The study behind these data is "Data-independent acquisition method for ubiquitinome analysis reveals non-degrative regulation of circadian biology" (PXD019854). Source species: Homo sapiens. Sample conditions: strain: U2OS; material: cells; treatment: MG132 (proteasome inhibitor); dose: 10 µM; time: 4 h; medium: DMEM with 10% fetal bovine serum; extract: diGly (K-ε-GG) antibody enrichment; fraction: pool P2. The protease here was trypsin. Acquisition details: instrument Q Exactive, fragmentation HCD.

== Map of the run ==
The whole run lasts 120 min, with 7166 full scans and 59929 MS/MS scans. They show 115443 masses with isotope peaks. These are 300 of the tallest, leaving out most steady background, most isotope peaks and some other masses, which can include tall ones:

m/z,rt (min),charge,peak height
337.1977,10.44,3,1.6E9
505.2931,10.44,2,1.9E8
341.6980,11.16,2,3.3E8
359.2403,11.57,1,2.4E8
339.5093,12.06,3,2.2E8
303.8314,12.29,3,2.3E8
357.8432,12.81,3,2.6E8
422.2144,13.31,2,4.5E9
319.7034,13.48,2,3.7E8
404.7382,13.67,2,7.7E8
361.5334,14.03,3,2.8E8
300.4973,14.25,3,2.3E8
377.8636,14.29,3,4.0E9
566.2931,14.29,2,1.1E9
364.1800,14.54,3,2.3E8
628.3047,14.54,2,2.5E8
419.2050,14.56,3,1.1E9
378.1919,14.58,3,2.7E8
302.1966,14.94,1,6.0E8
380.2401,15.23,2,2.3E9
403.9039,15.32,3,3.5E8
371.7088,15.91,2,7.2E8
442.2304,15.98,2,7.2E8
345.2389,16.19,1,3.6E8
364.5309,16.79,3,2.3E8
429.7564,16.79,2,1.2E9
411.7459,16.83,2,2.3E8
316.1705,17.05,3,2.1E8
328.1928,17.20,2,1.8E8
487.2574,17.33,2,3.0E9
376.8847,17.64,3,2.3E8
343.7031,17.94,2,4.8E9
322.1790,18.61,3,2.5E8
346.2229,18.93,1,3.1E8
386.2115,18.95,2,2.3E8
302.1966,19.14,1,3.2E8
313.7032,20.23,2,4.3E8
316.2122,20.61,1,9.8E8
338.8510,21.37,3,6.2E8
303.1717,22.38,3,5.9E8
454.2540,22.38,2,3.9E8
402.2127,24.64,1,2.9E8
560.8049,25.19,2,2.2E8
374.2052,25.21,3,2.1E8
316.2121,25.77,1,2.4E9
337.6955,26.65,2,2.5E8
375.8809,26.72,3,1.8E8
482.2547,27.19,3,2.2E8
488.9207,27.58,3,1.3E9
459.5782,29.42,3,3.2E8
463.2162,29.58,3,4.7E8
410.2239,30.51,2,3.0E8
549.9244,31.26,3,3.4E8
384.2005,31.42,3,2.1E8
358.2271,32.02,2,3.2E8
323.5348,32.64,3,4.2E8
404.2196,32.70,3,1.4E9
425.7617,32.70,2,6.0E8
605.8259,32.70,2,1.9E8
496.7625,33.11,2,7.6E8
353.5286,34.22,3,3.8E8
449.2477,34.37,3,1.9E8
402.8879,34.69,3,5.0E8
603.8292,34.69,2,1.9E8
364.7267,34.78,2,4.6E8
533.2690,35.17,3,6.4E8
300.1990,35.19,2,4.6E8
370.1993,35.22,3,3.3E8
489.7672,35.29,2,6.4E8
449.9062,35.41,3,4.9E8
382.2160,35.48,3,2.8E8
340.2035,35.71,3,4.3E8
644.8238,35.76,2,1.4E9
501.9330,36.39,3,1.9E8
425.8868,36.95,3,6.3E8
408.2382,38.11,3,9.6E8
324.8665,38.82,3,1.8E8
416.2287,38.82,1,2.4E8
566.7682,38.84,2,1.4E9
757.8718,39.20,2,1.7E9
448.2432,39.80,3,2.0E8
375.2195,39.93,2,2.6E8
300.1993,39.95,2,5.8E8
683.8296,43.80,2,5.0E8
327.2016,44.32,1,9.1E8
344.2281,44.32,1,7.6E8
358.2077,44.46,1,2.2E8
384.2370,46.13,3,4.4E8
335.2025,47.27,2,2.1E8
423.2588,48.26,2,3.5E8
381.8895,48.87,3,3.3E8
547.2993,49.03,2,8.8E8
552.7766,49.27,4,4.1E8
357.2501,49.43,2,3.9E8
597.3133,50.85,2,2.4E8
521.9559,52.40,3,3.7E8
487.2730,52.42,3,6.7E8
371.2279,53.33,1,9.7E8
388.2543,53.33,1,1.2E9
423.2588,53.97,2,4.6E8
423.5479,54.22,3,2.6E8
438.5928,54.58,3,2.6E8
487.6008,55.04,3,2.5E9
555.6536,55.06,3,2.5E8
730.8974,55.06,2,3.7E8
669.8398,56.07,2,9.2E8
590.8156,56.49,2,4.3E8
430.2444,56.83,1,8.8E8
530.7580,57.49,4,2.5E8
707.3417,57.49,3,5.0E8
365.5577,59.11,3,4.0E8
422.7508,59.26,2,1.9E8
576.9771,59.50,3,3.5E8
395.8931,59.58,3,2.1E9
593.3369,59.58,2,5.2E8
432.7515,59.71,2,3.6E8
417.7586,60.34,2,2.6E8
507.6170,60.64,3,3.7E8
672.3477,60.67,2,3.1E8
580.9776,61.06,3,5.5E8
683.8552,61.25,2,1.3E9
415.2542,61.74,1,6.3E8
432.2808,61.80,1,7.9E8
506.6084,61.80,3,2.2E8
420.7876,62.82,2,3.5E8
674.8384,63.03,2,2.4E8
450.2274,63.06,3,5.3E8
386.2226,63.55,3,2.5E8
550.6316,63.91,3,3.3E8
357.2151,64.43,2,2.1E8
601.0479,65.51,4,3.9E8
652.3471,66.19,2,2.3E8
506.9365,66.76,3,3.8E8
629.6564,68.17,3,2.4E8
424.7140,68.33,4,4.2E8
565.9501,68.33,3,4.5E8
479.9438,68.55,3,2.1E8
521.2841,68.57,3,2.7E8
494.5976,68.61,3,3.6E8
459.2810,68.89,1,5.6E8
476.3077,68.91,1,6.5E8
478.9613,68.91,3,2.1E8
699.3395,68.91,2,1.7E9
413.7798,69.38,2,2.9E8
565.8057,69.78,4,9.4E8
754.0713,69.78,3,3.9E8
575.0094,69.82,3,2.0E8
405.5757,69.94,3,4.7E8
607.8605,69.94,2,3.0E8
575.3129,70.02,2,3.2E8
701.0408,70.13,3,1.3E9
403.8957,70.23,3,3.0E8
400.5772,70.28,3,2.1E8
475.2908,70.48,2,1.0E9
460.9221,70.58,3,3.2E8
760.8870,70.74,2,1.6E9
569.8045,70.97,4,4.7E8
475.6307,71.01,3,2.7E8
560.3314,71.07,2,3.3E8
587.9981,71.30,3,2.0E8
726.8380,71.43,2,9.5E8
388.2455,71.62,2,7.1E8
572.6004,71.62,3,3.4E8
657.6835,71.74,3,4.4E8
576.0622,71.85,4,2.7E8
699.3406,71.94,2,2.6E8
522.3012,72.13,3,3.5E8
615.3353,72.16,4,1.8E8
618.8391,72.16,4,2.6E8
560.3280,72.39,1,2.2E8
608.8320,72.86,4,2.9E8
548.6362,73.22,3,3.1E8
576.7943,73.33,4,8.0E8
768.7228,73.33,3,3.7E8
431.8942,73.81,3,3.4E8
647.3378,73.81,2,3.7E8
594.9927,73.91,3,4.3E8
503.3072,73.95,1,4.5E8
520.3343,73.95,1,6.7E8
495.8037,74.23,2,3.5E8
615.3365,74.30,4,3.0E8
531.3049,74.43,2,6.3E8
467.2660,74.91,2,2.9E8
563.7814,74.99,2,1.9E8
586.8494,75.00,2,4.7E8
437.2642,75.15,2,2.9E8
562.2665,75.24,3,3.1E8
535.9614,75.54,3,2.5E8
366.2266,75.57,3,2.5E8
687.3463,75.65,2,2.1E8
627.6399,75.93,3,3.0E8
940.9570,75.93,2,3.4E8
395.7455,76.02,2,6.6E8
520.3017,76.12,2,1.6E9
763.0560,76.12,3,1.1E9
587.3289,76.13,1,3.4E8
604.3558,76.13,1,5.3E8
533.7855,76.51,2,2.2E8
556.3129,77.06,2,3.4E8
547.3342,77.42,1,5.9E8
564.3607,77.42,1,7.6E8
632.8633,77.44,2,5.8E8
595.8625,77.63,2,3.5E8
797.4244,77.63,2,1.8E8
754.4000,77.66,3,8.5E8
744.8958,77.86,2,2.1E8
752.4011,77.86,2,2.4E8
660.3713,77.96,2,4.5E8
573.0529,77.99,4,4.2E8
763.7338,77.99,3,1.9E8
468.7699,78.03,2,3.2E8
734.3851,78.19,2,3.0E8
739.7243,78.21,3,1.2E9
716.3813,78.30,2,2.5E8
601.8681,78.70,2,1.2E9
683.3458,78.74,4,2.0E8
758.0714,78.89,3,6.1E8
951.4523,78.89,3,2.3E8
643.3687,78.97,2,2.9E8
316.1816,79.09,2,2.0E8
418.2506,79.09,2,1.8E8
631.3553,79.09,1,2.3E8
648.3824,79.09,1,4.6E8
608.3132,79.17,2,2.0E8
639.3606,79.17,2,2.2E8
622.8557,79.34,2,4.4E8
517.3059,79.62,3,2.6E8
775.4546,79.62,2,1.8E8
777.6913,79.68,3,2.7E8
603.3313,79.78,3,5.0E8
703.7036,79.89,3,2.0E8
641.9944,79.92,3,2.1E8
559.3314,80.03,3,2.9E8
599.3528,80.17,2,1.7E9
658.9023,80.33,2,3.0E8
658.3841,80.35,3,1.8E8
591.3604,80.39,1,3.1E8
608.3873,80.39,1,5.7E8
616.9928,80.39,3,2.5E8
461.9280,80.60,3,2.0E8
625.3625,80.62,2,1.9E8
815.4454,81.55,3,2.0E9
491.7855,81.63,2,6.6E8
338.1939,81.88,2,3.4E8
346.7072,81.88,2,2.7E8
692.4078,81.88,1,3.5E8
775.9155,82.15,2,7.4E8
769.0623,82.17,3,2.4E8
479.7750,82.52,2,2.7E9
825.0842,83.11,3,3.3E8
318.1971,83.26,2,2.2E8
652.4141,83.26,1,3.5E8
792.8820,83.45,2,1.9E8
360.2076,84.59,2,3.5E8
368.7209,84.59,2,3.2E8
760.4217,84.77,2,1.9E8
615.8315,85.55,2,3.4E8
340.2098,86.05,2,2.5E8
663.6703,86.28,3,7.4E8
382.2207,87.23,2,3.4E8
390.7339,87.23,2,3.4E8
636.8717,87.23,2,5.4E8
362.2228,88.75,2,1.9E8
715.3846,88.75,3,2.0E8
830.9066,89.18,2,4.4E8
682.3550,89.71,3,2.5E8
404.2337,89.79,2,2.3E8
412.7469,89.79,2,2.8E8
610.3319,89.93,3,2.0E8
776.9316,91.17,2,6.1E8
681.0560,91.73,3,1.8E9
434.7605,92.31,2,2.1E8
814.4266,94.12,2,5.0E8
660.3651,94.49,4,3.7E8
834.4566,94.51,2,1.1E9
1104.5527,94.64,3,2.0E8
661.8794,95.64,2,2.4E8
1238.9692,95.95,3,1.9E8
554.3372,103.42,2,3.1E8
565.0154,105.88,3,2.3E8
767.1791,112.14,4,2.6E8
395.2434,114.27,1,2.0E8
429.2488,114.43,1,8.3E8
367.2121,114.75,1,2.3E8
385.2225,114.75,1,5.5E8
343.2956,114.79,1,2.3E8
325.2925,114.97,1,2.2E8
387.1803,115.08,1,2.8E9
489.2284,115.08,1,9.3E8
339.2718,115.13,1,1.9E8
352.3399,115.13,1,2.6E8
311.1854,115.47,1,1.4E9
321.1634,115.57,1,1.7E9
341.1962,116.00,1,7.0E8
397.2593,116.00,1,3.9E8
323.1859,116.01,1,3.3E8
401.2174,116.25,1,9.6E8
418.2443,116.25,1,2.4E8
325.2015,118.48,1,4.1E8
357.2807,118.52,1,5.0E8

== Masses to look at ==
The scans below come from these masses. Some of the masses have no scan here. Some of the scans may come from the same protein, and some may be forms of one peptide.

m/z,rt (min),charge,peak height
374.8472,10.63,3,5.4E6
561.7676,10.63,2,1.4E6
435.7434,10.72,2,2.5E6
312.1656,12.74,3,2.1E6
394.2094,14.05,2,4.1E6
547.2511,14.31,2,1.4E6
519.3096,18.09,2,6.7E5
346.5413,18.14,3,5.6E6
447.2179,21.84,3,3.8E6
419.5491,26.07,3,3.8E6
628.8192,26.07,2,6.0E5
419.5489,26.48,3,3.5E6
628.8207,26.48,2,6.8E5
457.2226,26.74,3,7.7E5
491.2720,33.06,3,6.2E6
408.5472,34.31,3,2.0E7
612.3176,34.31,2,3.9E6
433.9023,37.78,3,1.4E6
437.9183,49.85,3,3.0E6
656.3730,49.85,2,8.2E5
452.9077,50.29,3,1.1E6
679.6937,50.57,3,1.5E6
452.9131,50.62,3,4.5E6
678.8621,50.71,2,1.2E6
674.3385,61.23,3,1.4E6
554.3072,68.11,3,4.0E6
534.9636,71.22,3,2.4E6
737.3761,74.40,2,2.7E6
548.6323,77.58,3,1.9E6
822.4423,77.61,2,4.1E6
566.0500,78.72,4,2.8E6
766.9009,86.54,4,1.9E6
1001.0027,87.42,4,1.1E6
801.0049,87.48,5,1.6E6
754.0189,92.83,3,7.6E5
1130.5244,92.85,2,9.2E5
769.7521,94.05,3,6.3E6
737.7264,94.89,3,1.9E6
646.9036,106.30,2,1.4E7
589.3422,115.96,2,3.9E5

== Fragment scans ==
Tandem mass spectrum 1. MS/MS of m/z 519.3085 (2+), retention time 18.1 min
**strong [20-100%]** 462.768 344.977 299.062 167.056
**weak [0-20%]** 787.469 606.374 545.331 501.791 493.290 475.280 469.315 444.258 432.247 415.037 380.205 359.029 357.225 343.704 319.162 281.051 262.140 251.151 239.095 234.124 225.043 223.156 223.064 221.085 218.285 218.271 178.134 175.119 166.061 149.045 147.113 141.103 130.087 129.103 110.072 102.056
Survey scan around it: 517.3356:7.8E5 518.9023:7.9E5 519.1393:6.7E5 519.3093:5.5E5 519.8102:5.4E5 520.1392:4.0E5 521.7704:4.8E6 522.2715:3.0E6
Ions assigned: 147.113 y1, 262.140 y2, 319.162 y3, 432.247 y4, 545.331 y5, 787.469 y6, 462.768 y7^2, 251.151 b2, 493.290 b3, 606.374 b4, 129.103 y1-18, 130.087 y1-17, 475.280 b3-18, 223.156 a2, 469.315 int K(+114.04)IL, 110.072 H immonium
Proposed peptide: LHK(+114.04)ILGDK, confident
From: Transmembrane protein 245 (TMEM245, Q9H330)

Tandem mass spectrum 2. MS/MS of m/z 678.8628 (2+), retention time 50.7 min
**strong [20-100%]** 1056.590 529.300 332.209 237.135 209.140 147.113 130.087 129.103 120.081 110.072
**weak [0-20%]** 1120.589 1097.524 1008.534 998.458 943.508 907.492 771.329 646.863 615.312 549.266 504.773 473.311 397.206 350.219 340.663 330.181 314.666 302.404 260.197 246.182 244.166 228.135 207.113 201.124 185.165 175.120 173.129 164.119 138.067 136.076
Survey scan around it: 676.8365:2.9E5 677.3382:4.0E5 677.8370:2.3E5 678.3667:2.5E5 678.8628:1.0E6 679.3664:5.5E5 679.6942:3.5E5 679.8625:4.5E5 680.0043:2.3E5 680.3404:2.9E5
Ions assigned: 147.113 y1, 260.197 y2, 473.311 y4, 1120.589 y9, 237.135 b2, 350.219 b3, 771.329 b6, 998.458 b8, 1097.524 b9, 549.266 b9^2, 129.103 y1-18, 130.087 y1-17, 943.508 y8-64, 1056.590 y9-64, 332.209 b3-18, 209.140 a2, 646.863 p-64^2, 228.135 int IN, 110.072 H immonium
Proposed peptide: HVINM(+15.99)C(+57.02)LNVIK, confident
From: COP9 signalosome complex subunit 1 (GPS1, Q13098)

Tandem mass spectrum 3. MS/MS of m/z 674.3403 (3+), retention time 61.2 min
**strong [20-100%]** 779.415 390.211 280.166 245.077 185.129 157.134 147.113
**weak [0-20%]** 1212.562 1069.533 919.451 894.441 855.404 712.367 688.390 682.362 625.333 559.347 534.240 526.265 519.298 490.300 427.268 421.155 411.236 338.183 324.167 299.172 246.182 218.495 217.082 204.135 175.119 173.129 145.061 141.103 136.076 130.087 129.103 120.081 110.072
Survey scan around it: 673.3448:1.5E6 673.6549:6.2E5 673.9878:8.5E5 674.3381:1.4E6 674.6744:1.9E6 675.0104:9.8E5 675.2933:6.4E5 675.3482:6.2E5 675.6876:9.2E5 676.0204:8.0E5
Ions assigned: 147.113 y1, 246.182 y2, 519.298 y4, 682.362 y5, 779.415 y6, 390.211 y6^2, 894.441 y7, 1212.562 y11, 185.129 b2, 129.103 y1-18, 130.087 y1-17, 157.134 a2, 145.061 int SG, 411.236 int PAK(+114.04), 421.155 int PYC(+57.02), 526.265 int PAK(+114.04)D, 534.240 int PYC(+57.02)L, 625.333 int PAK(+114.04)DV, 712.367 int PAK(+114.04)DVS, 136.076 Y immonium
Proposed peptide: ALPAK(+114.04)DVSGSSDPYC(+57.02)LVK, probable
From: RasGAP-activating-like protein 1 (RASAL1, O95294)

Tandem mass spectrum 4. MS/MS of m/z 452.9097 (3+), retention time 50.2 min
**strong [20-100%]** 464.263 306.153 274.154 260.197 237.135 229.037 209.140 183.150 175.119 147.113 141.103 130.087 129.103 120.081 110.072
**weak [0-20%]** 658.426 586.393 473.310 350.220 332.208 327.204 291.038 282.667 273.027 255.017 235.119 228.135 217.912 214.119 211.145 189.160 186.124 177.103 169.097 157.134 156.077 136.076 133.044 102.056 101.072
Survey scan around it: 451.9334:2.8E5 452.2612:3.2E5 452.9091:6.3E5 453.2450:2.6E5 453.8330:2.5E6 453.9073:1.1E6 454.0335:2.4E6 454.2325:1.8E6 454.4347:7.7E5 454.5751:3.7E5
Same neutral mass as scan 2, in a different charge state. Shared peaks include that scan's b2, b3, y1, y2 and y4.
Ions assigned: 147.113 y1, 260.197 y2, 473.310 y4, 586.393 y5, 237.135 b2, 350.220 b3, 464.263 b4, 306.153 b5^2, 129.103 y1-18, 130.087 y1-17, 332.208 b3-18, 209.140 a2, 186.124 int NV-28, 214.119 int NV, 228.135 int IN, 327.204 int VIN, 110.072 H immonium, 133.044 C(cam) immonium
Proposed peptide: HVINM(+15.99)C(+57.02)LNVIK, confident
From: COP9 signalosome complex subunit 1 (GPS1, Q13098)

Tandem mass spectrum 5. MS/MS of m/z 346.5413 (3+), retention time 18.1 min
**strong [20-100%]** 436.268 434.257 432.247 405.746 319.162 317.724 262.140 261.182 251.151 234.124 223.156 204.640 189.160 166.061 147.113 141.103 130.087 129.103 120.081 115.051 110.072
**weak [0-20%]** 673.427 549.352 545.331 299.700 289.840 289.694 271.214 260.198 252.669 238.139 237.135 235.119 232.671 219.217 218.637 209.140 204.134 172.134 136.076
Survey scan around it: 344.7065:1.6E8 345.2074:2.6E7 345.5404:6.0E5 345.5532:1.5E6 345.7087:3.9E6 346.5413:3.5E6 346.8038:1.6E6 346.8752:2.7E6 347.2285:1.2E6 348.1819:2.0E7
The same neutral mass as scan 1, at another charge and at about the same time. Recurring here: that scan's b2, y1, y2, y3, y4 and y5.
Ions assigned: 147.113 y1, 262.140 y2, 319.162 y3, 432.247 y4, 545.331 y5, 251.151 b2, 129.103 y1-18, 130.087 y1-17, 223.156 a2, 110.072 H immonium
Proposed peptide: LHK(+114.04)ILGDK, confident
From: Transmembrane protein 245 (TMEM245, Q9H330)

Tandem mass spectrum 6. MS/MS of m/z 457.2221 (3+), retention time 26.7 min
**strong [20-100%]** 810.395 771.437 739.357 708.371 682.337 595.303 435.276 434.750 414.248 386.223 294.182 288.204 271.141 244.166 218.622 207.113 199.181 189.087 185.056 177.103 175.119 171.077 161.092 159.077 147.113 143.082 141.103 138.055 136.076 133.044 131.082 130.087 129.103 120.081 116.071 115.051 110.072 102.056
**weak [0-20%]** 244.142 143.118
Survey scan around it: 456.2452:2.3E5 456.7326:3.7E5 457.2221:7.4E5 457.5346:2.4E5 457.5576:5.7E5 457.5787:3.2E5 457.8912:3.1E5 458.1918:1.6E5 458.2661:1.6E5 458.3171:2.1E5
Ions assigned: 175.119 y1, 288.204 y2, 435.276 y3, 595.303 y4, 682.337 y5, 739.357 y6, 810.395 y7, 189.087 b2, 171.077 b2-18, 161.092 a2, 102.056 E immonium, 120.081 F immonium, 133.044 C(cam) immonium
Proposed peptide: TSEK(+114.04)AGSC(+57.02)FIR, confident
From: Probable phospholipid-transporting ATPase IIB (ATP9B, O43861)

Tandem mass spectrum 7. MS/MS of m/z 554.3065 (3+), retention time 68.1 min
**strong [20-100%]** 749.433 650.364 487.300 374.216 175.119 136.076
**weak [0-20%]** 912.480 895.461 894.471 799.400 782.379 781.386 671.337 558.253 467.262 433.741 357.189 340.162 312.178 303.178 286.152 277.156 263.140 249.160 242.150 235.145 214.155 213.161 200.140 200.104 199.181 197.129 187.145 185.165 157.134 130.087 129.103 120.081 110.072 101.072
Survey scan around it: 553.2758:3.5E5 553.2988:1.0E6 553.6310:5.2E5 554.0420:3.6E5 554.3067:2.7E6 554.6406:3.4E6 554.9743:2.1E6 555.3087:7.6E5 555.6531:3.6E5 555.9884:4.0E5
Ions assigned: 175.119 y1, 303.178 y2, 374.216 y3, 487.300 y4, 650.364 y5, 749.433 y6, 242.150 b2, 799.400 b6, 912.480 b7, 286.152 y2-17, 357.189 y3-17, 467.262 b3-17, 781.386 b6-18, 894.471 b7-18, 895.461 b7-17, 101.072 a1, 214.155 a2, 185.165 int IV-28, 200.104 int AQ, 213.161 int IV, 235.145 int VY-28, 249.160 int YL-28, 263.140 int VY, 277.156 int YL, 558.253 int K(+114.04)DEA, 136.076 Y immonium
Proposed peptide: QLK(+114.04)DEAIVYLAQR, confident
From: F-box/LRR-repeat protein 15 (FBXL15, Q9H469)

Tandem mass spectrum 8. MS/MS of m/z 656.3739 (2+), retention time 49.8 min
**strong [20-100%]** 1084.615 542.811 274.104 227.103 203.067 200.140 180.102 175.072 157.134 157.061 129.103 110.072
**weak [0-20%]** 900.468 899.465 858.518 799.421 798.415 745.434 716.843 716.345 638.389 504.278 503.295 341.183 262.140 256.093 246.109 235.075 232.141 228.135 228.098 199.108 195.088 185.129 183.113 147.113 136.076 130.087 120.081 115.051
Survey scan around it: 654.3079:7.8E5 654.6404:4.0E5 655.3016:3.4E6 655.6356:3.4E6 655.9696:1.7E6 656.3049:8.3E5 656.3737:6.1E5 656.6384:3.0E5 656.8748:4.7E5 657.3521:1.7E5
Ions assigned: 232.141 y2, 503.295 y5, 745.434 y6, 858.518 y7, 1084.615 y9, 542.811 y9^2, 228.135 b2, 200.140 a2
Proposed peptide: NLPELK(+114.04)TAVGR, confident
From: RUN and FYVE domain-containing protein 1 (RUFY1, Q96T51)

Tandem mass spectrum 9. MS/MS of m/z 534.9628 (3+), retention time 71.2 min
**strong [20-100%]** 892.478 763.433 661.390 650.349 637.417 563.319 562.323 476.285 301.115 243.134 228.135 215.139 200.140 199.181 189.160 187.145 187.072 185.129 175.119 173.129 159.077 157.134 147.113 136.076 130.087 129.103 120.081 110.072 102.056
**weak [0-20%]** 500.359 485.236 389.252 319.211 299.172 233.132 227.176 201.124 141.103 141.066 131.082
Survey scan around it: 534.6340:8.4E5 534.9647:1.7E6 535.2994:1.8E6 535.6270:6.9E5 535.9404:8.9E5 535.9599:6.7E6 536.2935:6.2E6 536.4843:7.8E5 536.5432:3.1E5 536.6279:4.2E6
Ions assigned: 147.113 y1, 389.252 y2, 476.285 y3, 563.319 y4, 650.349 y5, 763.433 y6, 892.478 y7, 187.072 b2, 301.115 b3, 485.236 b5, 129.103 y1-18, 130.087 y1-17, 159.077 a2, 299.172 int ANI, 102.056 E immonium
Proposed peptide: DANIALLELSSSK(+114.04)K, confident
From: ELKS/Rab6-interacting/CAST family member 1 (ERC1, Q8IUD2)

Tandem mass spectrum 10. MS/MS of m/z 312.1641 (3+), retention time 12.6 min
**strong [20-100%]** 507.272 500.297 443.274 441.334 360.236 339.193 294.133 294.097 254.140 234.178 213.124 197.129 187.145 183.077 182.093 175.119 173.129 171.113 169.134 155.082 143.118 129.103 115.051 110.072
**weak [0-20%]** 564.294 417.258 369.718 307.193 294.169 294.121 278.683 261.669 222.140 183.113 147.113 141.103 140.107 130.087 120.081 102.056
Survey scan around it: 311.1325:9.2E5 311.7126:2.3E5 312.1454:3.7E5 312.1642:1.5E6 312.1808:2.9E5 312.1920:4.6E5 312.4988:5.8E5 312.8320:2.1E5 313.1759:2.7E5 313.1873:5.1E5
Ions assigned: 175.119 y1, 417.258 y2, 564.294 y3, 339.193 y4^2, 500.297 y3-64, 307.193 y4-64^2, 183.077 b2-18, 102.056 a1
Proposed peptide: EAGLM(+15.99)K(+114.04)R, likely
From: Arginase-2, mitochondrial (ARG2, P78540), if the peptide is right

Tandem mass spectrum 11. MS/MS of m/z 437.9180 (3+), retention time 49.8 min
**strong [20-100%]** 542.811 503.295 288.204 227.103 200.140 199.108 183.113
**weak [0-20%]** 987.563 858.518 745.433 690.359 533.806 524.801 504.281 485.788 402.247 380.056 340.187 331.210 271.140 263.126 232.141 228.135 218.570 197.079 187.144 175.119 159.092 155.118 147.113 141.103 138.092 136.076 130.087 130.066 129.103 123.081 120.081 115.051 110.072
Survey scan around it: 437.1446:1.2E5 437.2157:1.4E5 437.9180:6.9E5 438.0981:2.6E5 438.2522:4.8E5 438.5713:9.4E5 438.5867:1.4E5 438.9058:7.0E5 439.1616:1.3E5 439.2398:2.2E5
Same neutral mass as scan 8, in a different charge state and at about the same time. The peaks in common include that scan's b2, y2, y5, y6, y7 and y9^2.
Ions assigned: 175.119 y1, 232.141 y2, 331.210 y3, 402.247 y4, 503.295 y5, 745.433 y6, 858.518 y7, 987.563 y8, 542.811 y9^2, 228.135 b2, 533.806 y9-18^2, 200.140 a2, 199.108 int PE-28, 227.103 int PE, 340.187 int LPE
Proposed peptide: NLPELK(+114.04)TAVGR, confident
From: RUN and FYVE domain-containing protein 1 (RUFY1, Q96T51)

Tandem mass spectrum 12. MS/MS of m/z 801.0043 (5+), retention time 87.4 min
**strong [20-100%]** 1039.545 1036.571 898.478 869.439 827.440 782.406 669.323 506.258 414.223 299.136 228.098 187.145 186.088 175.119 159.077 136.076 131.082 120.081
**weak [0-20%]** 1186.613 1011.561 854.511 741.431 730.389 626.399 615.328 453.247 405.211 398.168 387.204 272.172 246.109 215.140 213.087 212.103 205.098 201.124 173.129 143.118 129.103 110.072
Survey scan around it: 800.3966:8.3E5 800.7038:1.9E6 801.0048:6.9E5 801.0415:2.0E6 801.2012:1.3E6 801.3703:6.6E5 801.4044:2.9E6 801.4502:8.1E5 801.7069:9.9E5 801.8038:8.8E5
Ions assigned: 175.119 y1, 272.172 y2, 730.389 y5, 827.440 y6, 414.223 y6^2, 898.478 y7, 1011.561 y8, 159.077 b2, 246.109 b3, 782.406 b15^2, 228.098 b3-18, 299.136 b4-18, 131.082 a2, 173.129 int LS-28, 187.145 int LT-28, 201.124 int LS, 205.098 int GF, 215.140 int LT, 405.211 int LSGF, 110.072 H immonium, 120.081 F immonium, 136.076 Y immonium
Proposed peptide: SASAPYLTNHLGHTLLNLSGFNM(+15.99)EEYLLAPSEK(+114.04)PR, probable
From: ATP-binding cassette sub-family A member 13 (ABCA13, Q86UQ4)

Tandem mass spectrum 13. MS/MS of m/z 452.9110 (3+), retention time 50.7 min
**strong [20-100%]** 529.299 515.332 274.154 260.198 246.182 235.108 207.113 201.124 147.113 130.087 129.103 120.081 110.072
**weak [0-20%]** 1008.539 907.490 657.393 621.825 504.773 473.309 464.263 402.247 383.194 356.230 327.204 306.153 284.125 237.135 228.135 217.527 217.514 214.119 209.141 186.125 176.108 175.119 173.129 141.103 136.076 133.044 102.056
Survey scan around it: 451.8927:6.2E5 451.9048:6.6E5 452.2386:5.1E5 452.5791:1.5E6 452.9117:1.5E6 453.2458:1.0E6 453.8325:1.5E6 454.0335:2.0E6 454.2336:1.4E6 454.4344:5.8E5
The same neutral mass as scan 2, in a different charge state and at about the same time. The peaks in common include that scan's b2, y1, y2 and y4.
Ions assigned: 147.113 y1, 260.198 y2, 473.309 y4, 237.135 b2, 464.263 b4, 306.153 b5^2, 129.103 y1-18, 130.087 y1-17, 209.141 a2, 327.204 int VIN, 110.072 H immonium, 133.044 C(cam) immonium
Proposed peptide: HVINM(+15.99)C(+57.02)LNVIK, confident
From: COP9 signalosome complex subunit 1 (GPS1, Q13098)

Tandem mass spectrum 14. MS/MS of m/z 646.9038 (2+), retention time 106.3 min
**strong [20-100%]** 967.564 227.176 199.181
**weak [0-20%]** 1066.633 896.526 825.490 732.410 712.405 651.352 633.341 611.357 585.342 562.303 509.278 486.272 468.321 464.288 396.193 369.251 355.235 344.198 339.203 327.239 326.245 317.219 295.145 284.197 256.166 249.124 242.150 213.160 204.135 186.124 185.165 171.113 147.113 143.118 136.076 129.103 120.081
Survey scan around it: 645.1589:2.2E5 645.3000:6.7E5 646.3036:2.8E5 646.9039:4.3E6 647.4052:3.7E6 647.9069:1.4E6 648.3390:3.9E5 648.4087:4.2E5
Ions assigned: 147.113 y1, 204.135 y2, 317.219 y3, 464.288 y4, 611.357 y5, 712.405 y6, 825.490 y7, 896.526 y8, 967.564 y9, 1066.633 y10, 227.176 b2, 326.245 b3, 468.321 b5, 129.103 y1-18, 186.124 y2-18, 199.181 a2, 143.118 int VA-28, 171.113 int VA, 185.165 int LV-28, 213.160 int LV, 242.150 int VAA, 249.124 int TF, 256.166 int AAL, 284.197 int LVA, 295.145 int FF, 355.235 int LVAA, 396.193 int TFF, 509.278 int LTFF, 120.081 F immonium
Proposed peptide: ILVAALTFFLGK, confident
From: Protein SDA1 homolog (SDAD1, Q9NVU7)

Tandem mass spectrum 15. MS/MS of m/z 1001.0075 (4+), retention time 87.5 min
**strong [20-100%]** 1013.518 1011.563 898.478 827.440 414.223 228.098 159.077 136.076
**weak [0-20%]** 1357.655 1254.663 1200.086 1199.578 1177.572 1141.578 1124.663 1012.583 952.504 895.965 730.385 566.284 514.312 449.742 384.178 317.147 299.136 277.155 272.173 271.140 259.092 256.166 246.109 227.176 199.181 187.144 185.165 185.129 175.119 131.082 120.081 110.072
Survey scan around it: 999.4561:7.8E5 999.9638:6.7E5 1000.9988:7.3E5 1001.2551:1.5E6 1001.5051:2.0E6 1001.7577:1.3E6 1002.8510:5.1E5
The same neutral mass as scan 12, at another charge and at about the same time. The peaks in common include that scan's b3, y1, y2, y5, y6, y6^2, y7 and y8.
Ions assigned: 175.119 y1, 272.173 y2, 514.312 y3, 730.385 y5, 827.440 y6, 414.223 y6^2, 898.478 y7, 449.742 y7^2, 1011.563 y8, 159.077 b2, 246.109 b3, 317.147 b4, 895.965 b17^2, 952.504 b18^2, 1357.655 b25^2, 228.098 b3-18, 299.136 b4-18, 131.082 a2, 185.129 int LA, 199.181 int LL-28, 227.176 int LL, 259.092 int EE, 277.155 int YL, 110.072 H immonium, 120.081 F immonium, 136.076 Y immonium
Proposed peptide: SASAPYLTNHLGHTLLNLSGFNM(+15.99)EEYLLAPSEK(+114.04)PR, probable
From: ATP-binding cassette sub-family A member 13 (ABCA13, Q86UQ4)

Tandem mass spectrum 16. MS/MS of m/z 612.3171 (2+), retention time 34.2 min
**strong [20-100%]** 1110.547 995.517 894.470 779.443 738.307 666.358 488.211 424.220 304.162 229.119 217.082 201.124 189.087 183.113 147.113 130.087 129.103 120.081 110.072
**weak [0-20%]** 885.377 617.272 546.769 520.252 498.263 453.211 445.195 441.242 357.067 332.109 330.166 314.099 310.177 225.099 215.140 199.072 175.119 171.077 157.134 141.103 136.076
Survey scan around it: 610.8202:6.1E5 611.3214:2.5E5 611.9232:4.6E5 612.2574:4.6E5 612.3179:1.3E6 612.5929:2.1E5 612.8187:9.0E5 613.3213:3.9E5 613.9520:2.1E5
Ions assigned: 147.113 y1, 310.177 y2, 424.220 y3, 666.358 y4, 779.443 y5, 894.470 y6, 995.517 y7, 498.263 y7^2, 1110.547 y8, 229.119 b2, 330.166 b3, 445.195 b4, 129.103 y1-18, 130.087 y1-17, 546.769 y8-18^2, 201.124 a2, 189.087 int DT-28, 199.072 int DT-18, 217.082 int DT, 314.099 int DTD-18, 332.109 int DTD, 520.252 int K(+114.04)NY, 136.076 Y immonium
Proposed peptide: LDTDLK(+114.04)NYK, confident
From: COP9 signalosome complex subunit 1 (GPS1, Q13098)

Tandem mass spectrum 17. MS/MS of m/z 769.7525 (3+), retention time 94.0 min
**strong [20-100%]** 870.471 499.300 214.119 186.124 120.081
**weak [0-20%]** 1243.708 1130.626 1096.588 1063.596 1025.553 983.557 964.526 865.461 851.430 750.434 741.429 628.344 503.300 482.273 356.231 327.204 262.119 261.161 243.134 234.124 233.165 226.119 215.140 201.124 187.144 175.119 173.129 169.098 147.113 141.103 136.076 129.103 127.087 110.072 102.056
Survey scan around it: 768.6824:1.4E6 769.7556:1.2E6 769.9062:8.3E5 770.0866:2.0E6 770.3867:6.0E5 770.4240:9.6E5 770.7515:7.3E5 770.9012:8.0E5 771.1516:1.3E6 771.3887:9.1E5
Ions assigned: 175.119 y1, 499.300 y4, 628.344 y5, 741.429 y6, 870.471 y7, 983.557 y8, 1130.626 y9, 1243.708 y10, 214.119 b2, 327.204 b3, 482.273 y4-17, 186.124 a2, 173.129 int IS-28, 201.124 int IS, 215.140 int LE-28, 226.119 int PQ, 233.165 int LF-28, 243.134 int LE, 261.161 int LF, 356.231 int K(+114.04)L, 503.300 int FK(+114.04)L, 102.056 E immonium, 120.081 F immonium
Proposed peptide: NVISSSSFK(+114.04)LFLELEPQVR, confident
From: COP9 signalosome complex subunit 1 (GPS1, Q13098)

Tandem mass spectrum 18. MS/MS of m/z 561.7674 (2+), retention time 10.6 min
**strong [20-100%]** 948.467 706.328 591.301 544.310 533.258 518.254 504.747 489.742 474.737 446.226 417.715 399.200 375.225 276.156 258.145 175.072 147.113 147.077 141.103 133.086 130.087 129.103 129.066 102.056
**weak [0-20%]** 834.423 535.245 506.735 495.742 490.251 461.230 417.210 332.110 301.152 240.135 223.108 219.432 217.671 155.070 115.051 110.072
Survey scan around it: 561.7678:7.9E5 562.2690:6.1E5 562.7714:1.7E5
Ions assigned: 147.113 y1, 276.156 y2, 375.225 y3, 490.251 y4, 591.301 y5, 706.328 y6, 948.467 y7, 474.737 y7^2, 518.254 y8^2, 175.072 b2, 417.210 b3, 129.103 y1-18, 130.087 y1-17, 258.145 y2-18, 399.200 b3-18, 147.077 a2, 332.110 int DTD, 102.056 E immonium
Proposed peptide: SSK(+114.04)DTDVEK, confident
From: ATP-binding cassette sub-family A member 13 (ABCA13, Q86UQ4)

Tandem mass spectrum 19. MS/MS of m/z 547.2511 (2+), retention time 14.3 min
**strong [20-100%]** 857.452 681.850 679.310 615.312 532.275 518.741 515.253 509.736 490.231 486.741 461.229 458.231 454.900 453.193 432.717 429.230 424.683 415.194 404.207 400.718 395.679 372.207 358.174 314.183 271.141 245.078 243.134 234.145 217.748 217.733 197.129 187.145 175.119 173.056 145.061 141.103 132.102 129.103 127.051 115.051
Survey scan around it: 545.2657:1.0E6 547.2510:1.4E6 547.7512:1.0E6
Ions assigned: 132.102 y1, 532.275 y4, 679.310 y5, 461.229 y6^2, 518.741 y7^2, 173.056 b2, 415.194 b3, 243.134 y2-18, 515.253 y4-17, 615.312 y5-64, 857.452 y6-64, 429.230 y6-64^2, 486.741 y7-64^2, 509.736 y7-18^2, 145.061 a2
Proposed peptide: GDK(+114.04)M(+15.99)RDEL, confident
From: Serpin H1 (SERPINH1, P50454)

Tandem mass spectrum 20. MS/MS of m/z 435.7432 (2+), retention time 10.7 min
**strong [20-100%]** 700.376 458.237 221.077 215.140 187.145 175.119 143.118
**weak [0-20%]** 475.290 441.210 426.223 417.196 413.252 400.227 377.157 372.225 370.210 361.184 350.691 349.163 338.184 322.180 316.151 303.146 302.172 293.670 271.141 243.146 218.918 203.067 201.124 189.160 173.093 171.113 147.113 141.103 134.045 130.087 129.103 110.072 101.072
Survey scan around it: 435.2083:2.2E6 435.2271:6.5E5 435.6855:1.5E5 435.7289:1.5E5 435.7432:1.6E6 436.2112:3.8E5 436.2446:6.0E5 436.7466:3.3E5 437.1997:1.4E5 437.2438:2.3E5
Ions assigned: 175.119 y1, 361.184 y3, 458.237 y4, 700.376 y5, 350.691 y5^2, 400.227 y6^2, 171.113 b2, 413.252 b3, 441.210 y4-17, 143.118 a2
Proposed peptide: AVK(+114.04)PADR, confident
From: Transmembrane protein 25 (TMEM25, Q86YD3)

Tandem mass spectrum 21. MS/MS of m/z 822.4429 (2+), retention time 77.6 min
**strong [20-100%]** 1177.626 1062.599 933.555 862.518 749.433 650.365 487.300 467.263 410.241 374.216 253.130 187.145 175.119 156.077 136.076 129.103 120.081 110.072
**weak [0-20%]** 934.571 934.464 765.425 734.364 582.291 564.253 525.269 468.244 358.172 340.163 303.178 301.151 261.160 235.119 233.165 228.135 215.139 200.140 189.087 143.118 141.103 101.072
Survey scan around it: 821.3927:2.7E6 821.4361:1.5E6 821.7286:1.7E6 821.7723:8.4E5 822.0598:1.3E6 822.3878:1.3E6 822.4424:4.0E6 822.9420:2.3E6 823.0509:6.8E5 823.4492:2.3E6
Compared with scan 7, the neutral mass is about 17.03 Da lighter. Shared peaks include scan 7's y1, y2, y3, y4, y5 and y6.
Ions assigned: 175.119 y1, 303.178 y2, 374.216 y3, 487.300 y4, 650.365 y5, 749.433 y6, 862.518 y7, 933.555 y8, 1062.599 y9, 1177.626 y10, 467.263 b3, 582.291 b4, 358.172 int K(+114.04)D, 101.072 Q immonium, 136.076 Y immonium
Proposed peptide: (-17.03)-QLK(+114.04)DEAIVYLAQR, confident
From: F-box/LRR-repeat protein 15 (FBXL15, Q9H469)

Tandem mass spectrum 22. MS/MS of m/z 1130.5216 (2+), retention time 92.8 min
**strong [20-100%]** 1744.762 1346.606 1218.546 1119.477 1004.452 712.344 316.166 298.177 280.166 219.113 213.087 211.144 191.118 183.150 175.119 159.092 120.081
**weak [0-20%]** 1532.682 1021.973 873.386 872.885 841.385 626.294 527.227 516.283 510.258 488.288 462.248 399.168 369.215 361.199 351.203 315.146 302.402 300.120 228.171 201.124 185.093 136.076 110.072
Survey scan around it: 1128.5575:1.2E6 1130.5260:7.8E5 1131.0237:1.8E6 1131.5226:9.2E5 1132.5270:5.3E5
Ions assigned: 175.119 y1, 361.199 y2, 462.248 y3, 712.344 y5, 841.385 y6, 1004.452 y7, 1119.477 y8, 1218.546 y9, 1346.606 y10, 1532.682 y11, 1744.762 y13, 872.885 y13^2, 219.113 b2, 316.166 b3, 516.283 b5, 191.118 a2, 488.288 a5, 183.150 int PL-28, 185.093 int SP, 201.124 int LS, 211.144 int PL, 213.087 int PD, 280.166 int PLS-18, 298.177 int PLS, 300.120 int SPD, 315.146 int WQ, 399.168 int PDW, 510.258 int PLSPD, 527.227 int PDWQ, 626.294 int PDWQV, 120.081 F immonium, 136.076 Y immonium, 159.092 W immonium, 873.386 y13^2 iso1
Proposed peptide: AFPLSPDWQVDYESYTWR, confident
From: Elongation factor 1-gamma (EEF1G, P26641)

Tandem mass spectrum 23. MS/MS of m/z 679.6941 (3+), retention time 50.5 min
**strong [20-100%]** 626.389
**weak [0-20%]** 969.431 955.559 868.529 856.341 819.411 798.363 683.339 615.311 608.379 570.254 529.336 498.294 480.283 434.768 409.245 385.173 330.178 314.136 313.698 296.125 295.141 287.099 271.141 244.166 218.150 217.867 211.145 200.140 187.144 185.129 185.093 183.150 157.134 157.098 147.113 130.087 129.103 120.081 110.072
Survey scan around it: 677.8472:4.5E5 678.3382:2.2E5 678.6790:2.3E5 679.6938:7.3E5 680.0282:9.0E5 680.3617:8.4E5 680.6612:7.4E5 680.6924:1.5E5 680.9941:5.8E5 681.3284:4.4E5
Ions assigned: 147.113 y1, 218.150 y2, 529.336 y5, 626.389 y6, 313.698 y6^2, 868.529 y7, 434.768 y7^2, 955.559 y8, 211.145 b2, 683.339 b8, 798.363 b9, 969.431 b11, 129.103 y1-18, 130.087 y1-17, 200.140 y2-18, 608.379 y6-18, 183.150 a2, 157.098 int PS-28, 157.134 int LA-28, 185.093 int PS, 185.129 int LA, 287.099 int N(+0.98)GN, 296.125 int PSE-18, 314.136 int PSE, 330.178 int SK(+114.04), 385.173 int PSEA, 409.245 int PPTL, 480.283 int PPTLA
Proposed peptide: IPSEAGGAN(+0.98)GNISK(+114.04)PPTLAK, probable
From: ATP-binding cassette sub-family A member 13 (ABCA13, Q86UQ4)

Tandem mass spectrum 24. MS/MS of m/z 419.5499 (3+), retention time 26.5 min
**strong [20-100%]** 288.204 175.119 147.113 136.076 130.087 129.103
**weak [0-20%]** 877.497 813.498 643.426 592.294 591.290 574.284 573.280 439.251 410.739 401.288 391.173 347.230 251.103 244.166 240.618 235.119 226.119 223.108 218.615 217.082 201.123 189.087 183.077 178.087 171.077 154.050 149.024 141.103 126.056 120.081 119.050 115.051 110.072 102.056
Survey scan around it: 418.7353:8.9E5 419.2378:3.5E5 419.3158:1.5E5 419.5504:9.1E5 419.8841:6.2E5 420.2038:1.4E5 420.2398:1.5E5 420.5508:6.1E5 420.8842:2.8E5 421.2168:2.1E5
Ions assigned: 175.119 y1, 288.204 y2, 401.288 y3, 643.426 y4, 877.497 y6, 439.251 y6^2, 251.103 b2, 813.498 y6-64, 223.108 a2, 189.087 int SE-28, 217.082 int SE, 102.056 E immonium, 136.076 Y immonium
Proposed peptide: YSESM(+15.99)K(+114.04)ILR, confident
From: Protein lin-37 homolog (LIN37, Q96GY3)

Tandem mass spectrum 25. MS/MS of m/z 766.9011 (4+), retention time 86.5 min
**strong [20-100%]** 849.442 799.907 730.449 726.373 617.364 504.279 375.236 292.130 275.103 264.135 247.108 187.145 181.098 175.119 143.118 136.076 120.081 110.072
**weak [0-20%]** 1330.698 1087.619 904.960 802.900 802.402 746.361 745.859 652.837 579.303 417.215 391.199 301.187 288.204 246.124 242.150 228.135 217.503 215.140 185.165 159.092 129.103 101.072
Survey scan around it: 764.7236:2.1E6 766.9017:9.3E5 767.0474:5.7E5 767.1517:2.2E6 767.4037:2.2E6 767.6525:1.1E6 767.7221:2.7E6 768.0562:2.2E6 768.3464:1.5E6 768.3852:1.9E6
Ions assigned: 175.119 y1, 288.204 y2, 375.236 y3, 504.279 y4, 617.364 y5, 730.449 y6, 1087.619 y8, 1330.698 y10, 292.130 b2, 275.103 b2-17, 745.859 b14-18^2, 802.402 b15-18^2, 802.900 b15-17^2, 101.072 a1, 264.135 a2, 187.145 int IT-28, 215.140 int IT, 228.135 int LN, 242.150 int GAL, 110.072 H immonium, 136.076 Y immonium, 746.361 b14-18^2 iso1
Proposed peptide: QYGITLYSHPYGGALLNEDK(+114.04)ILESIR, probable
From: ATP-binding cassette sub-family A member 13 (ABCA13, Q86UQ4)

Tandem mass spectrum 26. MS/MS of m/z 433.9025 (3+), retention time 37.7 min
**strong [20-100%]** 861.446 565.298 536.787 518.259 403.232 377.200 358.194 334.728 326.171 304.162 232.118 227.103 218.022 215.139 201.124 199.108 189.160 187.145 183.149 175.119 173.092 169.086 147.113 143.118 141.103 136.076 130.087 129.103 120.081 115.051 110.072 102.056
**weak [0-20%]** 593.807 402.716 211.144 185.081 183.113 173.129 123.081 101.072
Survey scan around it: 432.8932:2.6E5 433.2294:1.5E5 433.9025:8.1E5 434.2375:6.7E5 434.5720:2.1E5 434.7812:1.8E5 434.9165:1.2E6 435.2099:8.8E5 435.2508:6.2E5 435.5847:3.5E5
Ions assigned: 175.119 y1, 304.162 y2, 403.232 y3, 518.259 y4, 861.446 y6, 593.807 y9^2, 211.144 b2, 183.149 a2, 326.171 int PEV, 102.056 E immonium
Proposed peptide: LPEVTK(+114.04)DVER, confident
From: Serpin H1 (SERPINH1, P50454)

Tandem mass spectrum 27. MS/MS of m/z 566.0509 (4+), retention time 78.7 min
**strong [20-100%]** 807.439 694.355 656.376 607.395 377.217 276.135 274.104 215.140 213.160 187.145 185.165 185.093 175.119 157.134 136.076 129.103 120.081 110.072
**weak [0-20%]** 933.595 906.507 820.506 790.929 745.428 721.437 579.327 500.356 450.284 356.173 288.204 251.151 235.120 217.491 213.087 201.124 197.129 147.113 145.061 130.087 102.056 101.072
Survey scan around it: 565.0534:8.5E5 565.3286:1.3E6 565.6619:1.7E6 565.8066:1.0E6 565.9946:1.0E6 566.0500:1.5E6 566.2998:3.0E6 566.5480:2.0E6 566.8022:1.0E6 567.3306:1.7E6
Ions assigned: 175.119 y1, 450.284 y3, 579.327 y4, 694.355 y5, 807.439 y6, 906.507 y7, 790.929 y12^2, 213.087 b2, 185.093 a2, 356.173 int FAH, 102.056 E immonium, 110.072 H immonium, 120.081 F immonium
Proposed peptide: DPFAHLPK(+114.04)STFVLDEFKR, probable
From: Elongation factor 1-gamma (EEF1G, P26641)

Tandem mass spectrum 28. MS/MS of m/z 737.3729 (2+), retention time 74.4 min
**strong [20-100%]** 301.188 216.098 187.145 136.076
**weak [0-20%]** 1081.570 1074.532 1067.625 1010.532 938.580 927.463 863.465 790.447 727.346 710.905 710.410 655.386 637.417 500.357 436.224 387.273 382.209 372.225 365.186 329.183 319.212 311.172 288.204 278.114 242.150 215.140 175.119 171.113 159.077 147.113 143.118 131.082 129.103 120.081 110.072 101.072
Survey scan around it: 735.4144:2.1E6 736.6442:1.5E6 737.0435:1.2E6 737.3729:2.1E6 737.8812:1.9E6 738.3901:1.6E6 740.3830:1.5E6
Ions assigned: 147.113 y1, 365.186 y3, 436.224 y4, 727.346 y6, 927.463 y8, 1074.532 y9, 159.077 b2, 216.098 b3, 329.183 b4, 129.103 y1-18, 372.225 y4-64, 863.465 y8-64, 1010.532 y9-64, 1081.570 y10-64, 311.172 b4-18, 382.209 b5-18, 131.082 a2, 301.188 a4, 242.150 int AGL, 101.072 Q immonium, 120.081 F immonium, 136.076 Y immonium
Proposed peptide: SAGLAFSLYQAM(+15.99)AK, confident
From: Serpin H1 (SERPINH1, P50454)

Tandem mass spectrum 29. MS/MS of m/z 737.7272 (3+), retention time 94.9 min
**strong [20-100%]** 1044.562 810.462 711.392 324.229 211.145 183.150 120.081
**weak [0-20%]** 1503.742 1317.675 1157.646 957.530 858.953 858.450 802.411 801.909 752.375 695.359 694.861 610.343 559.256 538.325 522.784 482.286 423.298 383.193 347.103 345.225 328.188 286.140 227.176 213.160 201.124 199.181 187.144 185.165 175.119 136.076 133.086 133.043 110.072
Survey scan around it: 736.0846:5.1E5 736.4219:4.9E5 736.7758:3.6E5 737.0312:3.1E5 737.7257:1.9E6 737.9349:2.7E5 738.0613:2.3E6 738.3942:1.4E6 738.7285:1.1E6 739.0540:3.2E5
Ions assigned: 175.119 y1, 345.225 y3, 482.286 y4, 610.343 y5, 711.392 y6, 810.462 y7, 957.530 y8, 1044.562 y9, 522.784 y9^2, 1157.646 y10, 1317.675 y11, 694.861 y12^2, 1503.742 y13, 752.375 y13^2, 801.909 y14^2, 858.450 y15^2, 286.140 b3, 383.193 b4, 183.150 int IP-28, 185.165 int IV-28, 199.181 int II-28, 201.124 int IS, 211.145 int IP, 213.160 int IV, 227.176 int II, 324.229 int IPI, 328.188 int IVD, 347.103 int DAC(+57.02), 423.298 int PIIV, 538.325 int PIIVD, 110.072 H immonium, 120.081 F immonium, 133.043 C(cam) immonium, 695.359 y12^2 iso1, 802.411 y14^2 iso1, 858.953 y15^2 iso1
Proposed peptide: GDIPIIVDAC(+57.02)ISFVTQHGLR, confident
From: Arf-GAP with Rho-GAP domain, ANK repeat and PH domain-containing protein 3 (ARAP3, Q8WWN8)

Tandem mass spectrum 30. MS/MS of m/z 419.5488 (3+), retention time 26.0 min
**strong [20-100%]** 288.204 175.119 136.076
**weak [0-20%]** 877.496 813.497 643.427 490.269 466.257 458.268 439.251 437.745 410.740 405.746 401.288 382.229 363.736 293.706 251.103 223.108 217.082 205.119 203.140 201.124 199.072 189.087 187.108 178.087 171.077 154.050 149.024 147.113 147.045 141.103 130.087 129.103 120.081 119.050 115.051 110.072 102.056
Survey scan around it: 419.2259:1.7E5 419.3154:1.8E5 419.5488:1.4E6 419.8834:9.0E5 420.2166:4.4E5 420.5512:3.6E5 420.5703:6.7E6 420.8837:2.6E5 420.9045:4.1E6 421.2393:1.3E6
The same precursor as scan 24. Shared peaks include scan 24's b2, y1, y2, y3, y4, y6 and y6^2.
Ions assigned: 175.119 y1, 288.204 y2, 401.288 y3, 643.427 y4, 877.496 y6, 439.251 y6^2, 251.103 b2, 813.497 y6-64, 223.108 a2, 189.087 int SE-28, 199.072 int SE-18, 217.082 int SE, 102.056 E immonium, 136.076 Y immonium
Proposed peptide: YSESM(+15.99)K(+114.04)ILR, confident
From: Protein lin-37 homolog (LIN37, Q96GY3)

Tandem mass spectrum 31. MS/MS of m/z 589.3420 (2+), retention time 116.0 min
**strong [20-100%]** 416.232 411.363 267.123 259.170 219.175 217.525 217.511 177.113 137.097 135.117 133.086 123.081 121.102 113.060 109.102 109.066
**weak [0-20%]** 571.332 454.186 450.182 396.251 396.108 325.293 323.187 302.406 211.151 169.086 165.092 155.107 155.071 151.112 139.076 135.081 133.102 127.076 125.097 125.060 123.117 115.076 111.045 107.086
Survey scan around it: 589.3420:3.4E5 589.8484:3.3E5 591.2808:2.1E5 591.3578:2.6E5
Ions assigned: -
Proposed peptide: unidentified

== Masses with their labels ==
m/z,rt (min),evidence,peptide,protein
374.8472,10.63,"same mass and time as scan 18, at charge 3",SSK(+114.04)DTDVEK,ABCA13
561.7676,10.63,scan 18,SSK(+114.04)DTDVEK,ABCA13
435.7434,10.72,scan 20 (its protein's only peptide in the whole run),AVK(+114.04)PADR,TMEM25 (rests on one peptide)
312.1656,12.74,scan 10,EAGLM(+15.99)K(+114.04)R (uncertain),"ARG2, if the peptide is right"
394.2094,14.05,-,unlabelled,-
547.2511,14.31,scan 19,GDK(+114.04)M(+15.99)RDEL,SERPINH1
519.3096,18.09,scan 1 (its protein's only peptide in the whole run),LHK(+114.04)ILGDK,TMEM245 (rests on one peptide)
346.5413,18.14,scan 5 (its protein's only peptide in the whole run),LHK(+114.04)ILGDK,TMEM245 (rests on one peptide)
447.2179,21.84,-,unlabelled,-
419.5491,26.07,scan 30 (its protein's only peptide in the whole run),YSESM(+15.99)K(+114.04)ILR,LIN37 (rests on one peptide)
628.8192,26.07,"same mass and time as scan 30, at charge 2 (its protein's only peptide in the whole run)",YSESM(+15.99)K(+114.04)ILR,LIN37 (rests on one peptide)
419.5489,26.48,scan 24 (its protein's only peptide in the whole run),YSESM(+15.99)K(+114.04)ILR,LIN37 (rests on one peptide)
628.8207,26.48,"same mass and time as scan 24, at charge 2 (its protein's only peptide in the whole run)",YSESM(+15.99)K(+114.04)ILR,LIN37 (rests on one peptide)
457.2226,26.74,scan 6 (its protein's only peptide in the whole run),TSEK(+114.04)AGSC(+57.02)FIR,ATP9B (rests on one peptide)
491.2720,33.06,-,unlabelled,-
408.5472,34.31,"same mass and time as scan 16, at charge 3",LDTDLK(+114.04)NYK,GPS1
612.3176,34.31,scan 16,LDTDLK(+114.04)NYK,GPS1
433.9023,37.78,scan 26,LPEVTK(+114.04)DVER,SERPINH1
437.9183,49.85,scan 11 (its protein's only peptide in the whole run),NLPELK(+114.04)TAVGR,RUFY1 (rests on one peptide)
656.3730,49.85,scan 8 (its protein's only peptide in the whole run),NLPELK(+114.04)TAVGR,RUFY1 (rests on one peptide)
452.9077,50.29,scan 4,HVINM(+15.99)C(+57.02)LNVIK,GPS1
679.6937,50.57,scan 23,IPSEAGGAN(+0.98)GNISK(+114.04)PPTLAK,ABCA13
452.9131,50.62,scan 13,HVINM(+15.99)C(+57.02)LNVIK,GPS1
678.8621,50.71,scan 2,HVINM(+15.99)C(+57.02)LNVIK,GPS1
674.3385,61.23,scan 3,ALPAK(+114.04)DVSGSSDPYC(+57.02)LVK,RASAL1
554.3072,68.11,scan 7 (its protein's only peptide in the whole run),QLK(+114.04)DEAIVYLAQR,FBXL15 (rests on one peptide)
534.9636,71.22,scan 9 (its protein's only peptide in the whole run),DANIALLELSSSK(+114.04)K,ERC1 (rests on one peptide)
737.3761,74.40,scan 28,SAGLAFSLYQAM(+15.99)AK,SERPINH1
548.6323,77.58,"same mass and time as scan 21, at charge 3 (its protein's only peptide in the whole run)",(-17.03)-QLK(+114.04)DEAIVYLAQR,FBXL15 (rests on one peptide)
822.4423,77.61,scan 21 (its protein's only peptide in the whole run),(-17.03)-QLK(+114.04)DEAIVYLAQR,FBXL15 (rests on one peptide)
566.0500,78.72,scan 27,DPFAHLPK(+114.04)STFVLDEFKR,EEF1G
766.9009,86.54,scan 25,QYGITLYSHPYGGALLNEDK(+114.04)ILESIR,ABCA13
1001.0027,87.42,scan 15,SASAPYLTNHLGHTLLNLSGFNM(+15.99)EEYLLAPSEK(+114.04)PR,ABCA13
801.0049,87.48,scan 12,SASAPYLTNHLGHTLLNLSGFNM(+15.99)EEYLLAPSEK(+114.04)PR,ABCA13
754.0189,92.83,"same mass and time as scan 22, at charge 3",AFPLSPDWQVDYESYTWR,EEF1G
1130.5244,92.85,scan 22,AFPLSPDWQVDYESYTWR,EEF1G
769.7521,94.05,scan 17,NVISSSSFK(+114.04)LFLELEPQVR,GPS1
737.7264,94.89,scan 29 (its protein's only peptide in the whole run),GDIPIIVDAC(+57.02)ISFVTQHGLR,ARAP3 (rests on one peptide)
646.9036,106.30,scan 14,ILVAALTFFLGK,SDAD1
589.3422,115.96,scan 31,unlabelled,-

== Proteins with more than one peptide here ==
- Scans 2, 4, 13, 16 and 17: 3 peptides of COP9 signalosome complex subunit 1 (GPS1, Q13098). These scans cover residues 145-153, 197-207 and 309-327 of its 491 residues.
- Scans 12, 15, 18, 23 and 25: 4 peptides of ATP-binding cassette sub-family A member 13 (ABCA13, Q86UQ4). These scans cover residues 4331-4365, 4375-4394, 4429-4454 and 4695-4703 of its 5058 residues.
- Scans 19, 26 and 28: 3 peptides of Serpin H1 (SERPINH1, P50454). These scans cover residues 47-60, 185-194 and 411-418 of its 418 residues.
- Scans 22 and 27: 2 peptides of Elongation factor 1-gamma (EEF1G, P26641). These scans cover residues 278-295 and 383-400 of its 437 residues.